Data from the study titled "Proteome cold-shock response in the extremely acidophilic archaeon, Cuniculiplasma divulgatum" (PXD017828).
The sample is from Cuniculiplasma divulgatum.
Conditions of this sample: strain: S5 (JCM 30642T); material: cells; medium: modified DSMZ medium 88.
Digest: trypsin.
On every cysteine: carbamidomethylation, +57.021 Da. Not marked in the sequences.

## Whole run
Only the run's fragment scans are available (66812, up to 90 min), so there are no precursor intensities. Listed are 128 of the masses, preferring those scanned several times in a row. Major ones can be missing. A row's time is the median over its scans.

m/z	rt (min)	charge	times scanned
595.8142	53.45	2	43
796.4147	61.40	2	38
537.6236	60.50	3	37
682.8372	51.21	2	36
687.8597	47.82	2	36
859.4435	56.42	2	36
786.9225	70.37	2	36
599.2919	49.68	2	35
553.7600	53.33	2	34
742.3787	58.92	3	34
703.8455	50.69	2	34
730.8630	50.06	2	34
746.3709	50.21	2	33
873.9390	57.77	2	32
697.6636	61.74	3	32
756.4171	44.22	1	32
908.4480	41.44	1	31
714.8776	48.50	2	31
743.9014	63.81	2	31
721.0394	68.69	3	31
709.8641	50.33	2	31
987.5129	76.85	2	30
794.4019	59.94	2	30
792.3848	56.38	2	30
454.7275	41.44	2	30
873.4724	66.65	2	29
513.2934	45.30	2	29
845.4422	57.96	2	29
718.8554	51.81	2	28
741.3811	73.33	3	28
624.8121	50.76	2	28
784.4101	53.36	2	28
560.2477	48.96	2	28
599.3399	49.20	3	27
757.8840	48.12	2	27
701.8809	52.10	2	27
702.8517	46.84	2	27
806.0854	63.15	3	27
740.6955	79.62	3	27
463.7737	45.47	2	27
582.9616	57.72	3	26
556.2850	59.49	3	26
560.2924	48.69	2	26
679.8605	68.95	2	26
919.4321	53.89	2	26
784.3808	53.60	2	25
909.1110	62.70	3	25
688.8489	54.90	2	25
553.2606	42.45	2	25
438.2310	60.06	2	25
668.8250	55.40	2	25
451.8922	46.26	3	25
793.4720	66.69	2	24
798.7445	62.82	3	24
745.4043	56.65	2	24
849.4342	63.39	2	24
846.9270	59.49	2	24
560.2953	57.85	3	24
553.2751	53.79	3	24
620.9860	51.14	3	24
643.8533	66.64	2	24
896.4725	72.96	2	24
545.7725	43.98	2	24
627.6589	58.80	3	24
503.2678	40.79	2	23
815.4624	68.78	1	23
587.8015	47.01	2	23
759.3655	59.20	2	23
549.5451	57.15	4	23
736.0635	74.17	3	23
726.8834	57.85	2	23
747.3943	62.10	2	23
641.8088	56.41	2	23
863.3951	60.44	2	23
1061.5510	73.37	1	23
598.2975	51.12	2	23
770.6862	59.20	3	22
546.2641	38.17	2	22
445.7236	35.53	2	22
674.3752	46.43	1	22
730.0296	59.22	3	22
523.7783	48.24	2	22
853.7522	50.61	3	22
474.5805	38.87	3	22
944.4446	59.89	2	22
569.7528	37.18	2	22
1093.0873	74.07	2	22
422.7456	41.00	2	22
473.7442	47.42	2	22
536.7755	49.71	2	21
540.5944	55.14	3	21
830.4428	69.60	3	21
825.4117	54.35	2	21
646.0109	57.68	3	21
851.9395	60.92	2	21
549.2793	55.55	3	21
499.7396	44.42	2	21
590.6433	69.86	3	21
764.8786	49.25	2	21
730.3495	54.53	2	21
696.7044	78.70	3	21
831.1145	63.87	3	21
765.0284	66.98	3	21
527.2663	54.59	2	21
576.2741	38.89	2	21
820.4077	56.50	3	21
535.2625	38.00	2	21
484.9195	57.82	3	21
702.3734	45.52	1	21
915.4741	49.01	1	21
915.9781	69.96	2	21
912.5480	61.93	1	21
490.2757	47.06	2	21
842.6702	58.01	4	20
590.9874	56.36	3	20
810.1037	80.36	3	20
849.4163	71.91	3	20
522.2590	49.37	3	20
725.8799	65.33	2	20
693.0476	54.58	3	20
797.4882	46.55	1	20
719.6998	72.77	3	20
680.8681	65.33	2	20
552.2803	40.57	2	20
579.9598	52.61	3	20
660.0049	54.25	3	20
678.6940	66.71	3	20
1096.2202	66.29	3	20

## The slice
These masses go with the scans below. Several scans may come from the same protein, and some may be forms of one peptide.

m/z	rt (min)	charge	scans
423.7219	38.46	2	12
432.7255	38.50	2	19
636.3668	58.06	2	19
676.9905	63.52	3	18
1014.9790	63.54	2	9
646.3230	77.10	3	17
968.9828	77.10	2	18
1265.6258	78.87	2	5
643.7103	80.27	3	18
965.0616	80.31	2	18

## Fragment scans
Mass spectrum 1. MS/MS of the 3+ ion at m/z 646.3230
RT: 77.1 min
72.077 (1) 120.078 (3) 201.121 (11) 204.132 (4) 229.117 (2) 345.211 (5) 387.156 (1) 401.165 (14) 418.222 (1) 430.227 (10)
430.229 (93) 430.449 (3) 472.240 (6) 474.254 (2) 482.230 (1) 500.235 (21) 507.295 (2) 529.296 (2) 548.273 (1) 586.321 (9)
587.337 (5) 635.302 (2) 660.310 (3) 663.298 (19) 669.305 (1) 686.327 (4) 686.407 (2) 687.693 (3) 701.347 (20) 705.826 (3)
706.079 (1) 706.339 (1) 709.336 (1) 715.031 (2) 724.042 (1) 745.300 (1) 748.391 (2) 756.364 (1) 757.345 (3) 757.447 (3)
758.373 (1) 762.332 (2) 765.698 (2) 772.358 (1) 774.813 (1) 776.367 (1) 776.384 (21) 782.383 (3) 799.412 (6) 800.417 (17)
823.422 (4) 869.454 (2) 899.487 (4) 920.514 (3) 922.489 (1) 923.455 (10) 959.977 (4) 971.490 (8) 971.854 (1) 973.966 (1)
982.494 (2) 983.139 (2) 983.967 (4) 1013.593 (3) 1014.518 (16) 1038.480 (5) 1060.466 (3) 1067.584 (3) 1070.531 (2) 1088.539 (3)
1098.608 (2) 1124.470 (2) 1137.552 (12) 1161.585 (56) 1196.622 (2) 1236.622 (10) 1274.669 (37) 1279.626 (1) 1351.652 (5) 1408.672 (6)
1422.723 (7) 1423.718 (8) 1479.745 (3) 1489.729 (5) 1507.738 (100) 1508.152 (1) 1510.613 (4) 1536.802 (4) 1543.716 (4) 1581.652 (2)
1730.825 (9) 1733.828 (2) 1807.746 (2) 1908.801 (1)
Call: DLGDVYLFDVVDGVPEGK
Assignment confidence: very high
Explained peaks: y2 +GK (204.132); y4 +PE (430.229); y5 +V (529.296); y6 +G (586.321); y7 +D (701.347); y8 +V (800.417); y9 +V (899.487); y10 +D (1014.518); y11 +F (1161.585); y12 +L (1274.669); y14 +VY (1536.802); b2 +DL (229.117); b4 +GD (401.165); b5 +V (500.235); b6 +Y (663.298); b7 +L (776.384); b8 +F (923.455); b9 +D (1038.480); b10 +V (1137.552); b11 +V (1236.622); b12 +D (1351.652); b13 +G (1408.672); b14 +V (1507.738); b16 +PE (1733.828); b5-18 (482.230); b7-18 (758.373); b14-18 (1489.729); a2 (201.121); a5 (472.240); a6 (635.302); a7 (748.391); a14 (1479.745); immonium F (120.078)

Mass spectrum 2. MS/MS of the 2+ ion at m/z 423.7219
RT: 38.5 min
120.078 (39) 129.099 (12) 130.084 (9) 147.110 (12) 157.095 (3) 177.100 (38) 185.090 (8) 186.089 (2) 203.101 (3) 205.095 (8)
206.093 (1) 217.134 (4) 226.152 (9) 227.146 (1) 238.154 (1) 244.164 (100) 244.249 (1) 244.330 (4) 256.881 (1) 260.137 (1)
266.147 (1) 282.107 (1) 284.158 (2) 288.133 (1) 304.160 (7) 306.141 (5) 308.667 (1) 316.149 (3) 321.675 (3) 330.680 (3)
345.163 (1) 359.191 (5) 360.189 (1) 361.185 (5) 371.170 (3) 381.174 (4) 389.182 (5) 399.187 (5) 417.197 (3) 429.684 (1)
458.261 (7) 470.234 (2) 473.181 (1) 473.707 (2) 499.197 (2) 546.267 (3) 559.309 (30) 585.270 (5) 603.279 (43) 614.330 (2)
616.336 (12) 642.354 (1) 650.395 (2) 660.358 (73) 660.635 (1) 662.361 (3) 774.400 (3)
Call: GFT(-18.01)TVDPK
Assignment confidence: very low
Explained peaks: y1 +K (147.110); y2 +P (244.164); y3 +D (359.191); y4 +V (458.261); y5 +T (559.309); y6 +T(-18.01) (642.354); y6^2 (321.675); b2 +GF (205.095); b3 +T(-18.01) (288.133); b4 +T (389.182); b6 +VD (603.279); y1-17 (130.084); y2-18 (226.152); b4-18 (371.170); b5-18 (470.234); b6-18 (585.270); a2 (177.100); a3 (260.137); a4 (361.185); T(-18.01)T-28 internal (157.095); T(-18.01)T internal (185.090); T(-18.01)TV-18 internal (266.147); T(-18.01)TV internal (284.158); TVD internal (316.149); T(-18.01)TVD internal (399.187)

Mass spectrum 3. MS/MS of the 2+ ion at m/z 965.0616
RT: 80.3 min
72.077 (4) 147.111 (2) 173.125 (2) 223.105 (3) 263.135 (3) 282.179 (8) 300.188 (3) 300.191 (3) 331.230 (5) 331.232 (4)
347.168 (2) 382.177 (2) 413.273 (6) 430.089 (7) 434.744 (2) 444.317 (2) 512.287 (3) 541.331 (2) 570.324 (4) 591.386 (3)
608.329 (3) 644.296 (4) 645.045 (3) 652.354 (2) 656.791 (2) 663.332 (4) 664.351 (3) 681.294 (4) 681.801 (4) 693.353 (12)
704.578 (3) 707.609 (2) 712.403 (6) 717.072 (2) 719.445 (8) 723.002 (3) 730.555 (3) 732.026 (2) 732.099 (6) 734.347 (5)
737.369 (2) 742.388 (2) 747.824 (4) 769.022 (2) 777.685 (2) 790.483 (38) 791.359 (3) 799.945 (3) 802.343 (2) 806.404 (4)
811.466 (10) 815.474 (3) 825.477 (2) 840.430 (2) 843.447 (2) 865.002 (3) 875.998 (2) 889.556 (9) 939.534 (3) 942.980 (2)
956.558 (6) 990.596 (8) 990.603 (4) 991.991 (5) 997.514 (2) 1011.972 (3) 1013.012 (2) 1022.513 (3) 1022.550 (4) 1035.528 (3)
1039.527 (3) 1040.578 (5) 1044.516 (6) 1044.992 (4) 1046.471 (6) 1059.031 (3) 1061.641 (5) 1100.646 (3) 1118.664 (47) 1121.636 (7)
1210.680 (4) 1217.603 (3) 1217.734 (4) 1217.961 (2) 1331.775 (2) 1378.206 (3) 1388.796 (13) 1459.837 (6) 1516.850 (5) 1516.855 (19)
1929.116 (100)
Call: ISVIGAGNVGATVAQFIALK
Assignment confidence: very high
Explained peaks: y1 +K (147.111); y3 +AL (331.232); y4 +I (444.317); y5 +F (591.386); y6 +Q (719.445); y7 +A (790.483); y8 +V (889.556); y9 +T (990.596); y10 +A (1061.641); y11 +G (1118.664); y12 +V (1217.734); y13 +N (1331.775); y14 +G (1388.796); y15 +A (1459.837); y16 +G (1516.850); y17^2 +I (815.474); y18^2 +V (865.002); b3 +ISV (300.191); b4 +I (413.273); b6 +GA (541.331); b8 +GN (712.403); b9 +V (811.466); b11 +GA (939.534); b12 +T (1040.578); b14 +VA (1210.680); y11-18 (1100.646); b3-18 (282.179); b12-18 (1022.550); b13-18 (1121.636); a2 (173.125); p-17^2 (956.558); p (1929.116)

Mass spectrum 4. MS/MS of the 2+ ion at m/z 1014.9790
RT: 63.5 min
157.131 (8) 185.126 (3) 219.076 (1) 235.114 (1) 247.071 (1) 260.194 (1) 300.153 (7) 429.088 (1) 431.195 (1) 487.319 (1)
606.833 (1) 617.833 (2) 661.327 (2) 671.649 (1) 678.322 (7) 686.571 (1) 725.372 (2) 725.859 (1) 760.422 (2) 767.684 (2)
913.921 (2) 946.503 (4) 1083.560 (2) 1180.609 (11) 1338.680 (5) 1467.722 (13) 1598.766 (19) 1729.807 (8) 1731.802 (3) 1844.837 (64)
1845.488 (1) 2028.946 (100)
Call: ALDMMEGTPHWGTDLNIK
Assignment confidence: very high
Explained peaks: y2 +IK (260.194); y4 +LN (487.319); y7 +GTD (760.422); y8 +W (946.503); y9 +H (1083.560); y10 +P (1180.609); y12 +GT (1338.680); y13 +E (1467.722); y14 +M (1598.766); y15 +M (1729.807); y16 +D (1844.837); b2 +AL (185.126); b3 +D (300.153); b4 +M (431.195); y12-17^2 (661.327); y13-18^2 (725.372); y13-17^2 (725.859); y16-18^2 (913.921); a2 (157.131); p (2028.946)

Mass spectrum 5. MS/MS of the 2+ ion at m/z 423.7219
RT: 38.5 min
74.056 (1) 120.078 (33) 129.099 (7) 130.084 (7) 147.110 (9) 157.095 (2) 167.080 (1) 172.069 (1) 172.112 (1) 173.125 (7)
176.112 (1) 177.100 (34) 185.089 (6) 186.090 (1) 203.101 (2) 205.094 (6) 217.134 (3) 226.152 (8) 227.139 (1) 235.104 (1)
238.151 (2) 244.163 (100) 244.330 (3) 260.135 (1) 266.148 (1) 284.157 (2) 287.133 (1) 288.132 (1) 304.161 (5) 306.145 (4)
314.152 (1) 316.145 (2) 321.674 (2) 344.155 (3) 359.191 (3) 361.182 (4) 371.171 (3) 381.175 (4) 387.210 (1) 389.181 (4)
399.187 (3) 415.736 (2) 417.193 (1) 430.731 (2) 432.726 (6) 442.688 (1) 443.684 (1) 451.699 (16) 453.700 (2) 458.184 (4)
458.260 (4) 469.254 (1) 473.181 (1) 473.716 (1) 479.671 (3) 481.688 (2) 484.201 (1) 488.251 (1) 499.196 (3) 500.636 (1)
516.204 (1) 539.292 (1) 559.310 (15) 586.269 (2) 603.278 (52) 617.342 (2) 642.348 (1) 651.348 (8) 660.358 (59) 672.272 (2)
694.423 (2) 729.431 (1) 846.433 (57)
Call: GFT(-18.01)TVDPK
Assignment confidence: low
Not ruled out: GFTT(-18.01)VDPK, very low
Explained peaks (top candidate): y1 +K (147.110); y2 +P (244.163); y3 +D (359.191); y4 +V (458.260); y5 +T (559.310); y6 +T(-18.01) (642.348); y6^2 (321.674); b2 +GF (205.094); b3 +T(-18.01) (288.132); b4 +T (389.181); b5 +V (488.251); b6 +D (603.278); y2-18 (226.152); y2-17 (227.139); b4-18 (371.171); a2 (177.100); a3 (260.135); p (846.433); T(-18.01)TV-18 internal (266.148); T(-18.01)TV internal (284.157); T(-18.01)TVD internal (399.187)

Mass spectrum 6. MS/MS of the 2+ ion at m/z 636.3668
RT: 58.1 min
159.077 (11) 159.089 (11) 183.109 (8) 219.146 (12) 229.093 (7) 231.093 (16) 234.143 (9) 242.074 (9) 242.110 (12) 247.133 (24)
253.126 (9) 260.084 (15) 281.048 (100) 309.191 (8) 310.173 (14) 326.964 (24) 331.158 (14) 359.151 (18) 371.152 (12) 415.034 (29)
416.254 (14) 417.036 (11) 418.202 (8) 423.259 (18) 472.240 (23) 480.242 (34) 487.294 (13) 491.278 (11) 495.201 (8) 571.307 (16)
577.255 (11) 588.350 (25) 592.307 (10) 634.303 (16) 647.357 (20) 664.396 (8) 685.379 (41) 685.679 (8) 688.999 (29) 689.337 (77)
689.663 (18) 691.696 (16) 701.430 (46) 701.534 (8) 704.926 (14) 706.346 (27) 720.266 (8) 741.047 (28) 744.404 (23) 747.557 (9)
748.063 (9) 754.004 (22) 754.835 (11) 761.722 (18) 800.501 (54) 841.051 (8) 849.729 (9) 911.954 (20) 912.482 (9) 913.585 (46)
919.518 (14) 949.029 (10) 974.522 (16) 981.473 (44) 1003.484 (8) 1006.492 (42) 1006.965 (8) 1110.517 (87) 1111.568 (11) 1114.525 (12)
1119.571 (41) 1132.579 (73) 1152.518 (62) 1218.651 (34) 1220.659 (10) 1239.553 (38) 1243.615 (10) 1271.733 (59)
Call: GSDVIVITAGLAR
Assignment confidence: very high
Explained peaks: y4 (416.254); y5 +A (487.294); y6 +T (588.350); y7 +I (701.430); y8 +V (800.501); y9 +I (913.585); b3 +GSD (260.084); b4 +V (359.151); b5 +I (472.240); b6 +V (571.307); b3-18 (242.074); a4 (331.158); p (1271.733)

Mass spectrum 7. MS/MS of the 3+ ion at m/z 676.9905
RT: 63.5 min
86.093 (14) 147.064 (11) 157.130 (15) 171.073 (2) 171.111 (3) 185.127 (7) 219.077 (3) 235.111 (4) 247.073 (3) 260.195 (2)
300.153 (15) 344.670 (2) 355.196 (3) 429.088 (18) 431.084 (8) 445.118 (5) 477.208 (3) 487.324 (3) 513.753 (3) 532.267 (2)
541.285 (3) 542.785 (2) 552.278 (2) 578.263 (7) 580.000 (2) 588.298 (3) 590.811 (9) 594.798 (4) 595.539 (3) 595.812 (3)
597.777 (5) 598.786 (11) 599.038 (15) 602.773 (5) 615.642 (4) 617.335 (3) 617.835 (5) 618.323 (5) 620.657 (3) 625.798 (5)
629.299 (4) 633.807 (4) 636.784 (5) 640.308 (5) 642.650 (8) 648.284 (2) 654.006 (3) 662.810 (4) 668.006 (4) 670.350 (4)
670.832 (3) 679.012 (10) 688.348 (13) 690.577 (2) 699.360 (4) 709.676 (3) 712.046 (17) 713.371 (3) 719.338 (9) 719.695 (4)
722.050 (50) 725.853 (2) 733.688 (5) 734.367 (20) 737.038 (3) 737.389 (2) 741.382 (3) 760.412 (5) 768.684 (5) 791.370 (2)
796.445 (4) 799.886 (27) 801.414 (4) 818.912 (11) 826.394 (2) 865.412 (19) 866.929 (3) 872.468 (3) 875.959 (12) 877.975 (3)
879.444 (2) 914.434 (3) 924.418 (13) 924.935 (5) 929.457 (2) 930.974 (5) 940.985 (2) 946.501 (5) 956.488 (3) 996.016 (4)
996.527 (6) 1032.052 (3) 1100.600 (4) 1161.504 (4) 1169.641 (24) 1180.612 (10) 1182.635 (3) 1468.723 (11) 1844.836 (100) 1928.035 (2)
The same neutral mass as scan 4, at another charge and at about the same time. The peaks in common include that scan's b2, b3, y2, y4, y7, y8, y10 and y16.
Call: ALDMMEGTPHWGTDLNIK
Assignment confidence: very high
Explained peaks: y2 +IK (260.195); y4 +LN (487.324); y7 +GTD (760.412); y8 +W (946.501); y10 +PH (1180.612); y10^2 (590.811); y13^2 +EGT (734.367); y14^2 +M (799.886); y15^2 +M (865.412); y16 +D (1844.836); b2 +AL (185.127); b3 +D (300.153); y13-17^2 (725.853); y14-17^2 (791.370)

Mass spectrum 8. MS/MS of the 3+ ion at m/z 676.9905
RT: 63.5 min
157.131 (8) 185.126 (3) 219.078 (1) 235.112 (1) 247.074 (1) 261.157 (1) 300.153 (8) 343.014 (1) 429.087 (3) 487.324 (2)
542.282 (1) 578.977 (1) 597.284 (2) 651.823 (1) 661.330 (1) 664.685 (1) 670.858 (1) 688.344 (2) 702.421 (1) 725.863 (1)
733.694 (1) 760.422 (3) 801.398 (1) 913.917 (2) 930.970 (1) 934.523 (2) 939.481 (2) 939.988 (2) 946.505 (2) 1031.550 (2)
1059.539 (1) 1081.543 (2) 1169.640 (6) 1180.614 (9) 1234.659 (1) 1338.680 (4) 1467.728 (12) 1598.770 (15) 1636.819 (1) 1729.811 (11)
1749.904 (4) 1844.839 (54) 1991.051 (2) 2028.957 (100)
The same precursor as scan 7 and at about the same time. Recurring here: scan 7's b2, b3, y4, y7, y8, y10 and y16.
Call: ALDMMEGTPHWGTDLNIK
Assignment confidence: very high
Explained peaks: y4 (487.324); y7 +GTD (760.422); y8 +W (946.505); y9^2 +H (542.282); y10 +P (1180.614); y12 +GT (1338.680); y13 +E (1467.728); y14 +M (1598.770); y15 +M (1729.811); y16 +D (1844.839); b2 +AL (185.126); b3 +D (300.153); y12-17^2 (661.330); y13-17^2 (725.863); y16-18^2 (913.917); a2 (157.131); p (2028.957); DM internal (247.074)

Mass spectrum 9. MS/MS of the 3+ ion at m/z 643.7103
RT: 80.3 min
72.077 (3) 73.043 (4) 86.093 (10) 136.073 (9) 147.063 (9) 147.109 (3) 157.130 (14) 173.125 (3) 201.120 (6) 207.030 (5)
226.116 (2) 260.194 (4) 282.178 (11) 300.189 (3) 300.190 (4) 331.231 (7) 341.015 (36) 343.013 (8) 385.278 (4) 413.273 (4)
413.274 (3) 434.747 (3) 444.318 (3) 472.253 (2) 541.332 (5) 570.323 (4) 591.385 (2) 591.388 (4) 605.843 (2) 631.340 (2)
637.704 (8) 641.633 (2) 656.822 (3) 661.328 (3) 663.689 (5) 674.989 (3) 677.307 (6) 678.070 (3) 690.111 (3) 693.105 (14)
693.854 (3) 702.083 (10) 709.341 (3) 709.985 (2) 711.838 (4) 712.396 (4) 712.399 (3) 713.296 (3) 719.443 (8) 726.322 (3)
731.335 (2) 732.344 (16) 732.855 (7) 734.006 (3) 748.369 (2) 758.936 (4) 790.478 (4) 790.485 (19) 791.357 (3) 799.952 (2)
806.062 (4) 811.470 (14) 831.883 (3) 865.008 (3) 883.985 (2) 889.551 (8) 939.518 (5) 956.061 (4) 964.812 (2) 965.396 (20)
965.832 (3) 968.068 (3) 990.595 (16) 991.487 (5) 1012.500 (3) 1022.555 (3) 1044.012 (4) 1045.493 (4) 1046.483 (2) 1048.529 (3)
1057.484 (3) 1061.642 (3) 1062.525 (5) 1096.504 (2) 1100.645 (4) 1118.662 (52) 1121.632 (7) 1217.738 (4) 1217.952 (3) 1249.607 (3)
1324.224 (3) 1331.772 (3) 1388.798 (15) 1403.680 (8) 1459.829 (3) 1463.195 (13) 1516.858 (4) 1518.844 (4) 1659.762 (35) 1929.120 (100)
Same neutral mass as scan 3, in a different charge state and at about the same time. Recurring here: that scan's y10, y11, y12, y13, y14, y15, y16 and y18^2.
Call: ISVIGAGNVGATVAQFIALK
Assignment confidence: very high
Explained peaks: y2 +LK (260.194); y3 +A (331.231); y4 +I (444.318); y5 +F (591.388); y6 +Q (719.443); y7 +A (790.485); y8 +V (889.551); y9 +T (990.595); y10 +A (1061.642); y11 +G (1118.662); y12 +V (1217.738); y13 +N (1331.772); y14 +G (1388.798); y15 +A (1459.829); y16 +G (1516.858); y16^2 (758.936); y18^2 +VI (865.008); b2 +IS (201.120); b3 +V (300.190); b4 +I (413.274); b6 +GA (541.332); b8 +GN (712.399); b9 +V (811.470); b11 +GA (939.518); y11-18 (1100.645); b3-18 (282.178); b12-18 (1022.555); b13-18 (1121.632); a2 (173.125); a4 (385.278); p-18^3 (637.704); p (1929.120)

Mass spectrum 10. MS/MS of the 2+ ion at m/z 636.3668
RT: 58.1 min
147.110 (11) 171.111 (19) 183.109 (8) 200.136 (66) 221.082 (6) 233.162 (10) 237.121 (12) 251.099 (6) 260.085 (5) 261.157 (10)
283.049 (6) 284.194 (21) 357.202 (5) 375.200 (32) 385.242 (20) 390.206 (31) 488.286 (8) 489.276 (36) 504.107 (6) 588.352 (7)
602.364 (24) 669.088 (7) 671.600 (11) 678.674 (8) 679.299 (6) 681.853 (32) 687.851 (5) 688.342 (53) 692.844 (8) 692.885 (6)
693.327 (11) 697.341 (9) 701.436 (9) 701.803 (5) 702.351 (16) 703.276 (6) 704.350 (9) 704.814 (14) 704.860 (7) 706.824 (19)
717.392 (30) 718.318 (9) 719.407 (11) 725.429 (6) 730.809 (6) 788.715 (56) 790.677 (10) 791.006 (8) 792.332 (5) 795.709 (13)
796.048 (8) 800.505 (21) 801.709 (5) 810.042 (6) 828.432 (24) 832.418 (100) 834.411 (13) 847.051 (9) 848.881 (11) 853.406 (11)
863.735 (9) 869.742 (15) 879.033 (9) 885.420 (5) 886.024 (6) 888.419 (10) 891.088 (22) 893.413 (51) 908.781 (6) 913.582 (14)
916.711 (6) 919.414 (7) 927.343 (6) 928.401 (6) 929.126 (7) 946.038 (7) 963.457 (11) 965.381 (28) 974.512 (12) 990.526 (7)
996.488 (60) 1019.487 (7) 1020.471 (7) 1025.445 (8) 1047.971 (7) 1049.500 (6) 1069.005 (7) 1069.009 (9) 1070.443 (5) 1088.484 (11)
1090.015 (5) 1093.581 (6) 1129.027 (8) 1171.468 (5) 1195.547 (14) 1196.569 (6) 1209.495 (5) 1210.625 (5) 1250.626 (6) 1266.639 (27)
The same precursor as scan 6 and at about the same time. Recurring here: scan 6's b3, y6, y7, y8 and y9.
Call: GSDVIVITAGLAR
Assignment confidence: high
Explained peaks: y6 (588.352); y7 +I (701.436); y8 +V (800.505); y9 +I (913.582); b3 +GSD (260.085)

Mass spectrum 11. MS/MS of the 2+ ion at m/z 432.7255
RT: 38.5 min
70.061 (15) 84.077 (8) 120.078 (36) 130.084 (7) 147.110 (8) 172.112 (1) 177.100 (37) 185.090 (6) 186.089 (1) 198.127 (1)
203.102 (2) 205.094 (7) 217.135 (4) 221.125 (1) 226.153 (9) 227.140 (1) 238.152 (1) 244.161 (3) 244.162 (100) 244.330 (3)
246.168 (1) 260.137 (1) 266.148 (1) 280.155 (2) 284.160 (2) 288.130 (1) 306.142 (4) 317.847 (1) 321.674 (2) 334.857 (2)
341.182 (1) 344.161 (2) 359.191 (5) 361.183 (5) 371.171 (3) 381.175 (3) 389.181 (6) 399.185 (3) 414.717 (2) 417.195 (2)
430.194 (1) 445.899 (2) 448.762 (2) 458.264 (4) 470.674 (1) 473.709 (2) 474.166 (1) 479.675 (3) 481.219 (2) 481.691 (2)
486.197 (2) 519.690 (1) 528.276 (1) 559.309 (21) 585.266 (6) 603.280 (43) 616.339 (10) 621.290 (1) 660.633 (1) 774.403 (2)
Call: GFTTVDPK
Assignment confidence: very high
Explained peaks: y1 +K (147.110); y2 +P (244.162); y3 +D (359.191); y4 +V (458.264); y5 +T (559.309); y5^2 (280.155); b2 +GF (205.094); b3 +T (306.142); b6 +TVD (621.290); y1-17 (130.084); y2-18 (226.153); y2-17 (227.140); y3-18 (341.182); y4-17^2 (221.125); y6-18^2 (321.674); b3-18 (288.130); b4-18 (389.181); b6-18 (603.280); a2 (177.100); TT-18 internal (185.090); TT internal (203.102); TTVD internal (417.195); immonium F (120.078)

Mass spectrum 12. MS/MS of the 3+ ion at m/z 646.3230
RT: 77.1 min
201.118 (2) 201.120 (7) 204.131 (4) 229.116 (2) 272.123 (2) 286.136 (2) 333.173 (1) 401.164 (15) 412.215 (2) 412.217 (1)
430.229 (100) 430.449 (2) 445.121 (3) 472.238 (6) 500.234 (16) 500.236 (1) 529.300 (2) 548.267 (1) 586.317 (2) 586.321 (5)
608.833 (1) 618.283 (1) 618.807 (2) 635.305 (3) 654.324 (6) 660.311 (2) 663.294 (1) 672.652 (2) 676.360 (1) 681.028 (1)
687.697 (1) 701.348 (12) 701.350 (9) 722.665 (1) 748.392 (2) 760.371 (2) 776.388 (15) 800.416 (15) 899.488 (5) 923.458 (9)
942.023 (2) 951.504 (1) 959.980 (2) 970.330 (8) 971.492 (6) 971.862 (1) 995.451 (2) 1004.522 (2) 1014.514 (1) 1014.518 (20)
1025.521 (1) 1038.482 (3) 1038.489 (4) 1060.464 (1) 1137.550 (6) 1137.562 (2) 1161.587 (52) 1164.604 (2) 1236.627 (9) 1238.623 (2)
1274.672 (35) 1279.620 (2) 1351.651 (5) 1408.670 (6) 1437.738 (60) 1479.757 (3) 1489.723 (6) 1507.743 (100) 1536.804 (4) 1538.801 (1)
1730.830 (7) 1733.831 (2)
The same precursor as scan 1 and at about the same time. Recurring here: that scan's y6, y7, y8, y9, y10, y11, y12 and y14.
Call: DLGDVYLFDVVDGVPEGK
Assignment confidence: very high
Explained peaks: y2 +GK (204.131); y3 +E (333.173); y4 +P (430.229); y5 +V (529.300); y6 +G (586.321); y7 +D (701.348); y8 +V (800.416); y9 +V (899.488); y10 +D (1014.514); y11 +F (1161.587); y12 +L (1274.672); y13 +Y (1437.738); y14 +V (1536.804); b2 +DL (229.116); b3 +G (286.136); b4 +D (401.164); b5 +V (500.236); b6 +Y (663.294); b7 +L (776.388); b8 +F (923.458); b9 +D (1038.482); b10 +V (1137.550); b11 +V (1236.627); b12 +D (1351.651); b13 +G (1408.670); b14 +V (1507.743); b16 +PE (1733.831); y4-18 (412.217); b14-18 (1489.723); a2 (201.120); a5 (472.238); a6 (635.305); a7 (748.392); GDV internal (272.123)

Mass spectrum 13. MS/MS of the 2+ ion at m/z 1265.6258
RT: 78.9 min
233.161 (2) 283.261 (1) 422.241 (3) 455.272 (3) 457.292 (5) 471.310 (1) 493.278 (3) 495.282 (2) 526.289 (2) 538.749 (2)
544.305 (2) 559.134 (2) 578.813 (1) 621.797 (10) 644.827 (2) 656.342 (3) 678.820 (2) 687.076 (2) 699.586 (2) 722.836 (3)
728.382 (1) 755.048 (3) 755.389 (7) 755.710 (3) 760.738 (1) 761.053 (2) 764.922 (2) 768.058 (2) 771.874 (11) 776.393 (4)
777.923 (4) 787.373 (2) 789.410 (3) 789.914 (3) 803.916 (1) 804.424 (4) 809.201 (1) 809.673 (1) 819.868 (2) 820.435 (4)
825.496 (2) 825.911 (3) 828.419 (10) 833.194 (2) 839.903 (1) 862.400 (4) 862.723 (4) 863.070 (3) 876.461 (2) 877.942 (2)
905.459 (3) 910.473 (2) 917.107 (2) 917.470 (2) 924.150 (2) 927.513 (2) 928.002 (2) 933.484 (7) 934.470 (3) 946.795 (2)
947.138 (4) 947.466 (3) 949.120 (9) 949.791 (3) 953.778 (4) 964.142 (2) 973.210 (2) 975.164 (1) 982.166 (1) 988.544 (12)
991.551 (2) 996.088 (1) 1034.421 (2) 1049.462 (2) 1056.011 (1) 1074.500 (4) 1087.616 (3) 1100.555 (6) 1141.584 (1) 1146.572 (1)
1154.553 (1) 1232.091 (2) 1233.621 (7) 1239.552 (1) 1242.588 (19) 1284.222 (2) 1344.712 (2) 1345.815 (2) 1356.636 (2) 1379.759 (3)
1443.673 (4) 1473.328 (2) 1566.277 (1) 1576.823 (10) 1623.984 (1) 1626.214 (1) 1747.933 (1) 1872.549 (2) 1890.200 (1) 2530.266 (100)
Call: YSPESVIVIVSNPADTMAYAFQK
Assignment confidence: very high
Explained peaks: y3 +FQK (422.241); y4 +A (493.278); y5 +Y (656.342); y9 (1074.500); y11 +PA (1242.588); y11^2 (621.797); y12 +N (1356.636); y12^2 (678.820); y13 +S (1443.673); y14^2 +V (771.874); y15^2 +I (828.419); y16^2 +V (877.942); b7 (776.393); b9 +VI (988.544); b10 +V (1087.616); p (2530.266); PESVI internal (526.289)

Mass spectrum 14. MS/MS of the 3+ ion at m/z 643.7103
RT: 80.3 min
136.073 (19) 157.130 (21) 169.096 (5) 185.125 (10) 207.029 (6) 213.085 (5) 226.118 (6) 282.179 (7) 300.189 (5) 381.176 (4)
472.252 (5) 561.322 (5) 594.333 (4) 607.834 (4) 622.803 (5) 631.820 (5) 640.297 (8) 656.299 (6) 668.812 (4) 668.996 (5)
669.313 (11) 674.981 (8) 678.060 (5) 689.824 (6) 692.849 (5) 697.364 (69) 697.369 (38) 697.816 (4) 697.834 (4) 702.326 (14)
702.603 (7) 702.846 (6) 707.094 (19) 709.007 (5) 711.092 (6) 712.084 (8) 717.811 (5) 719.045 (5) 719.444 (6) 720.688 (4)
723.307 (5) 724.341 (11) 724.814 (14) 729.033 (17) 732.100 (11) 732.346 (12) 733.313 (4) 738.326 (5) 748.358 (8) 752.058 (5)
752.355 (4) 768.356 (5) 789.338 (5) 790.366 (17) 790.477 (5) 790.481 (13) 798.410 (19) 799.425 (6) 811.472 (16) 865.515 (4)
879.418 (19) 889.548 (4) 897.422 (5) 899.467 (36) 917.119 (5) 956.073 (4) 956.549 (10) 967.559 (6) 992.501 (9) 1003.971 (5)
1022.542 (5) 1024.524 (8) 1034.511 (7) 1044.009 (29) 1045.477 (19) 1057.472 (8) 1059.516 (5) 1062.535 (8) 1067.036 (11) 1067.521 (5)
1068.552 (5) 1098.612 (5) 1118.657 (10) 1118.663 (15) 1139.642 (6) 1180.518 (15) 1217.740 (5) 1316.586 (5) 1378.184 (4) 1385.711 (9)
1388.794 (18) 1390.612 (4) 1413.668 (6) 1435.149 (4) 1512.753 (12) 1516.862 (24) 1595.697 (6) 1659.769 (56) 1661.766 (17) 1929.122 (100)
Same precursor as scan 9 and at about the same time. Recurring here: that scan's b9, y6, y7, y8, y11, y12, y14 and y16.
Call: ISVIGAGNVGATVAQFIALK
Assignment confidence: high
Explained peaks: y6 (719.444); y7 +A (790.481); y8 +V (889.548); y11 +GAT (1118.657); y12 +V (1217.740); y14 +GN (1388.794); y16 +GA (1516.862); b3 +ISV (300.189); b9 (811.472); b13 (1139.642); b3-18 (282.179); p (1929.122)

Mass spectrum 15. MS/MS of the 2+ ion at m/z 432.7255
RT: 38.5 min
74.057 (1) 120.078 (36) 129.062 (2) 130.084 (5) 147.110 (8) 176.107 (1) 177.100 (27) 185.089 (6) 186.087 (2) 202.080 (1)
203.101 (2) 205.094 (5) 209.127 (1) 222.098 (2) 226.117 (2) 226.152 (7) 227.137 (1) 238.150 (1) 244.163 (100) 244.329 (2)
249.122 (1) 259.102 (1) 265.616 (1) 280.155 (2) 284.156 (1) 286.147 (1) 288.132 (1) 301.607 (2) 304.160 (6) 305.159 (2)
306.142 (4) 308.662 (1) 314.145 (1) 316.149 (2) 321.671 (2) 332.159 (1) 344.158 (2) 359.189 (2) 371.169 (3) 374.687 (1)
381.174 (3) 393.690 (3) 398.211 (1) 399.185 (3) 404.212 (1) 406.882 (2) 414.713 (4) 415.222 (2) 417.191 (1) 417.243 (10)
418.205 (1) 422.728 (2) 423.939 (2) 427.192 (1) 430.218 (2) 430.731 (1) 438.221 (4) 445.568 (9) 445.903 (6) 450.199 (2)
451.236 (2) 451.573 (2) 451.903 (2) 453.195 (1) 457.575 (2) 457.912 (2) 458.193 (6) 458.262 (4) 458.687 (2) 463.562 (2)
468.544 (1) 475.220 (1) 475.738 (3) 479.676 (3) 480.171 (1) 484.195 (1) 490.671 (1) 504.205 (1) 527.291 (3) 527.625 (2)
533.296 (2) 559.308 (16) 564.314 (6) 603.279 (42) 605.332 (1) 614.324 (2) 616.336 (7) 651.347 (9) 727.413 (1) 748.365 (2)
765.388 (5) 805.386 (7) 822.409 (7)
The same precursor as scan 11 and at about the same time. Shared peaks include scan 11's b2, b3, y1, y2, y3, y5 and y5^2.
Call: GFTTVDPK
Assignment confidence: very high
Explained peaks: y1 +K (147.110); y2 +P (244.163); y3 +D (359.189); y5 +TV (559.308); y5^2 (280.155); y7^2 +FT (404.212); b2 +GF (205.094); b3 +T (306.142); y1-17 (130.084); y2-18 (226.152); y2-17 (227.137); y6-18^2 (321.671); b3-18 (288.132); a2 (177.100); TT-18 internal (185.089); TT internal (203.101); FT internal (249.122); TVD internal (316.149); TTVD internal (417.191); immonium F (120.078)

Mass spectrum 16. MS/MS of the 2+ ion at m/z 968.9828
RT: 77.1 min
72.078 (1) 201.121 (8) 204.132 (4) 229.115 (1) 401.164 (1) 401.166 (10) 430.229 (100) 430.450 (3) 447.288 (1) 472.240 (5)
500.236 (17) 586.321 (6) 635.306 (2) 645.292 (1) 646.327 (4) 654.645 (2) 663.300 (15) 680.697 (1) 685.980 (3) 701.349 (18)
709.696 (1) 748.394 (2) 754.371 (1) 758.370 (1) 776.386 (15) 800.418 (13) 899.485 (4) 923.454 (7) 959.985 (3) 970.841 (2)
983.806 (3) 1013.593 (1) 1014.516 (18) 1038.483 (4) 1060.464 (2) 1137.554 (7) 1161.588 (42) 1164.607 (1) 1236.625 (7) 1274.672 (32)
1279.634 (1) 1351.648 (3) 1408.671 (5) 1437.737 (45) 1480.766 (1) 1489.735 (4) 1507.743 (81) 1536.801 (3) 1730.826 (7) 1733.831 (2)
Same neutral mass as scan 1, in a different charge state and at about the same time. Shared peaks include scan 1's y6, y7, y8, y9, y10, y11, y12 and y14.
Call: DLGDVYLFDVVDGVPEGK
Assignment confidence: very high
Explained peaks: y2 +GK (204.132); y4 +PE (430.229); y6 +GV (586.321); y7 +D (701.349); y8 +V (800.418); y9 +V (899.485); y10 +D (1014.516); y11 +F (1161.588); y12 +L (1274.672); y13 +Y (1437.737); y14 +V (1536.801); b4 (401.166); b5 +V (500.236); b6 +Y (663.300); b7 +L (776.386); b8 +F (923.454); b9 +D (1038.483); b10 +V (1137.554); b11 +V (1236.625); b12 +D (1351.648); b13 +G (1408.671); b14 +V (1507.743); b16 +PE (1733.831); b6-18 (645.292); b7-18 (758.370); b14-18 (1489.735); a2 (201.121); a5 (472.240); a6 (635.306); a7 (748.394); p-18^2 (959.985)

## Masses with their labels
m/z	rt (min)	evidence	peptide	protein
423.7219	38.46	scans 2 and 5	GFT(-18.01)TVDPK (uncertain)	Malate dehydrogenase (A0A1N5T270), if the peptide is right
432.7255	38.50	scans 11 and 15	GFTTVDPK	Malate dehydrogenase (A0A1N5T270)
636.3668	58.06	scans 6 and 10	GSDVIVITAGLAR	Malate dehydrogenase (A0A1N5T270)
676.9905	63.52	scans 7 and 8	ALDMMEGTPHWGTDLNIK	Malate dehydrogenase (A0A1N5T270)
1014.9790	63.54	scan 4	ALDMMEGTPHWGTDLNIK	Malate dehydrogenase (A0A1N5T270)
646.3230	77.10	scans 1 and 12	DLGDVYLFDVVDGVPEGK	Malate dehydrogenase (A0A1N5T270)
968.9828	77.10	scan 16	DLGDVYLFDVVDGVPEGK	Malate dehydrogenase (A0A1N5T270)
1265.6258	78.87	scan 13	YSPESVIVIVSNPADTMAYAFQK	Malate dehydrogenase (A0A1N5T270)
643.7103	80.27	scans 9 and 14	ISVIGAGNVGATVAQFIALK	Malate dehydrogenase (A0A1N5T270)
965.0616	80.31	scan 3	ISVIGAGNVGATVAQFIALK	Malate dehydrogenase (A0A1N5T270)

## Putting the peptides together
- Scans 1, 3, 4, 6, 7, 8, 9, 10, 11, 12, 13, 14, 15 and 16: 6 peptides of Malate dehydrogenase (CPM_0403, A0A1N5T270). These scans cover residues 5-68, 75-87 and 114-136 of its 322 residues. Scans 2 and 5 may belong here too.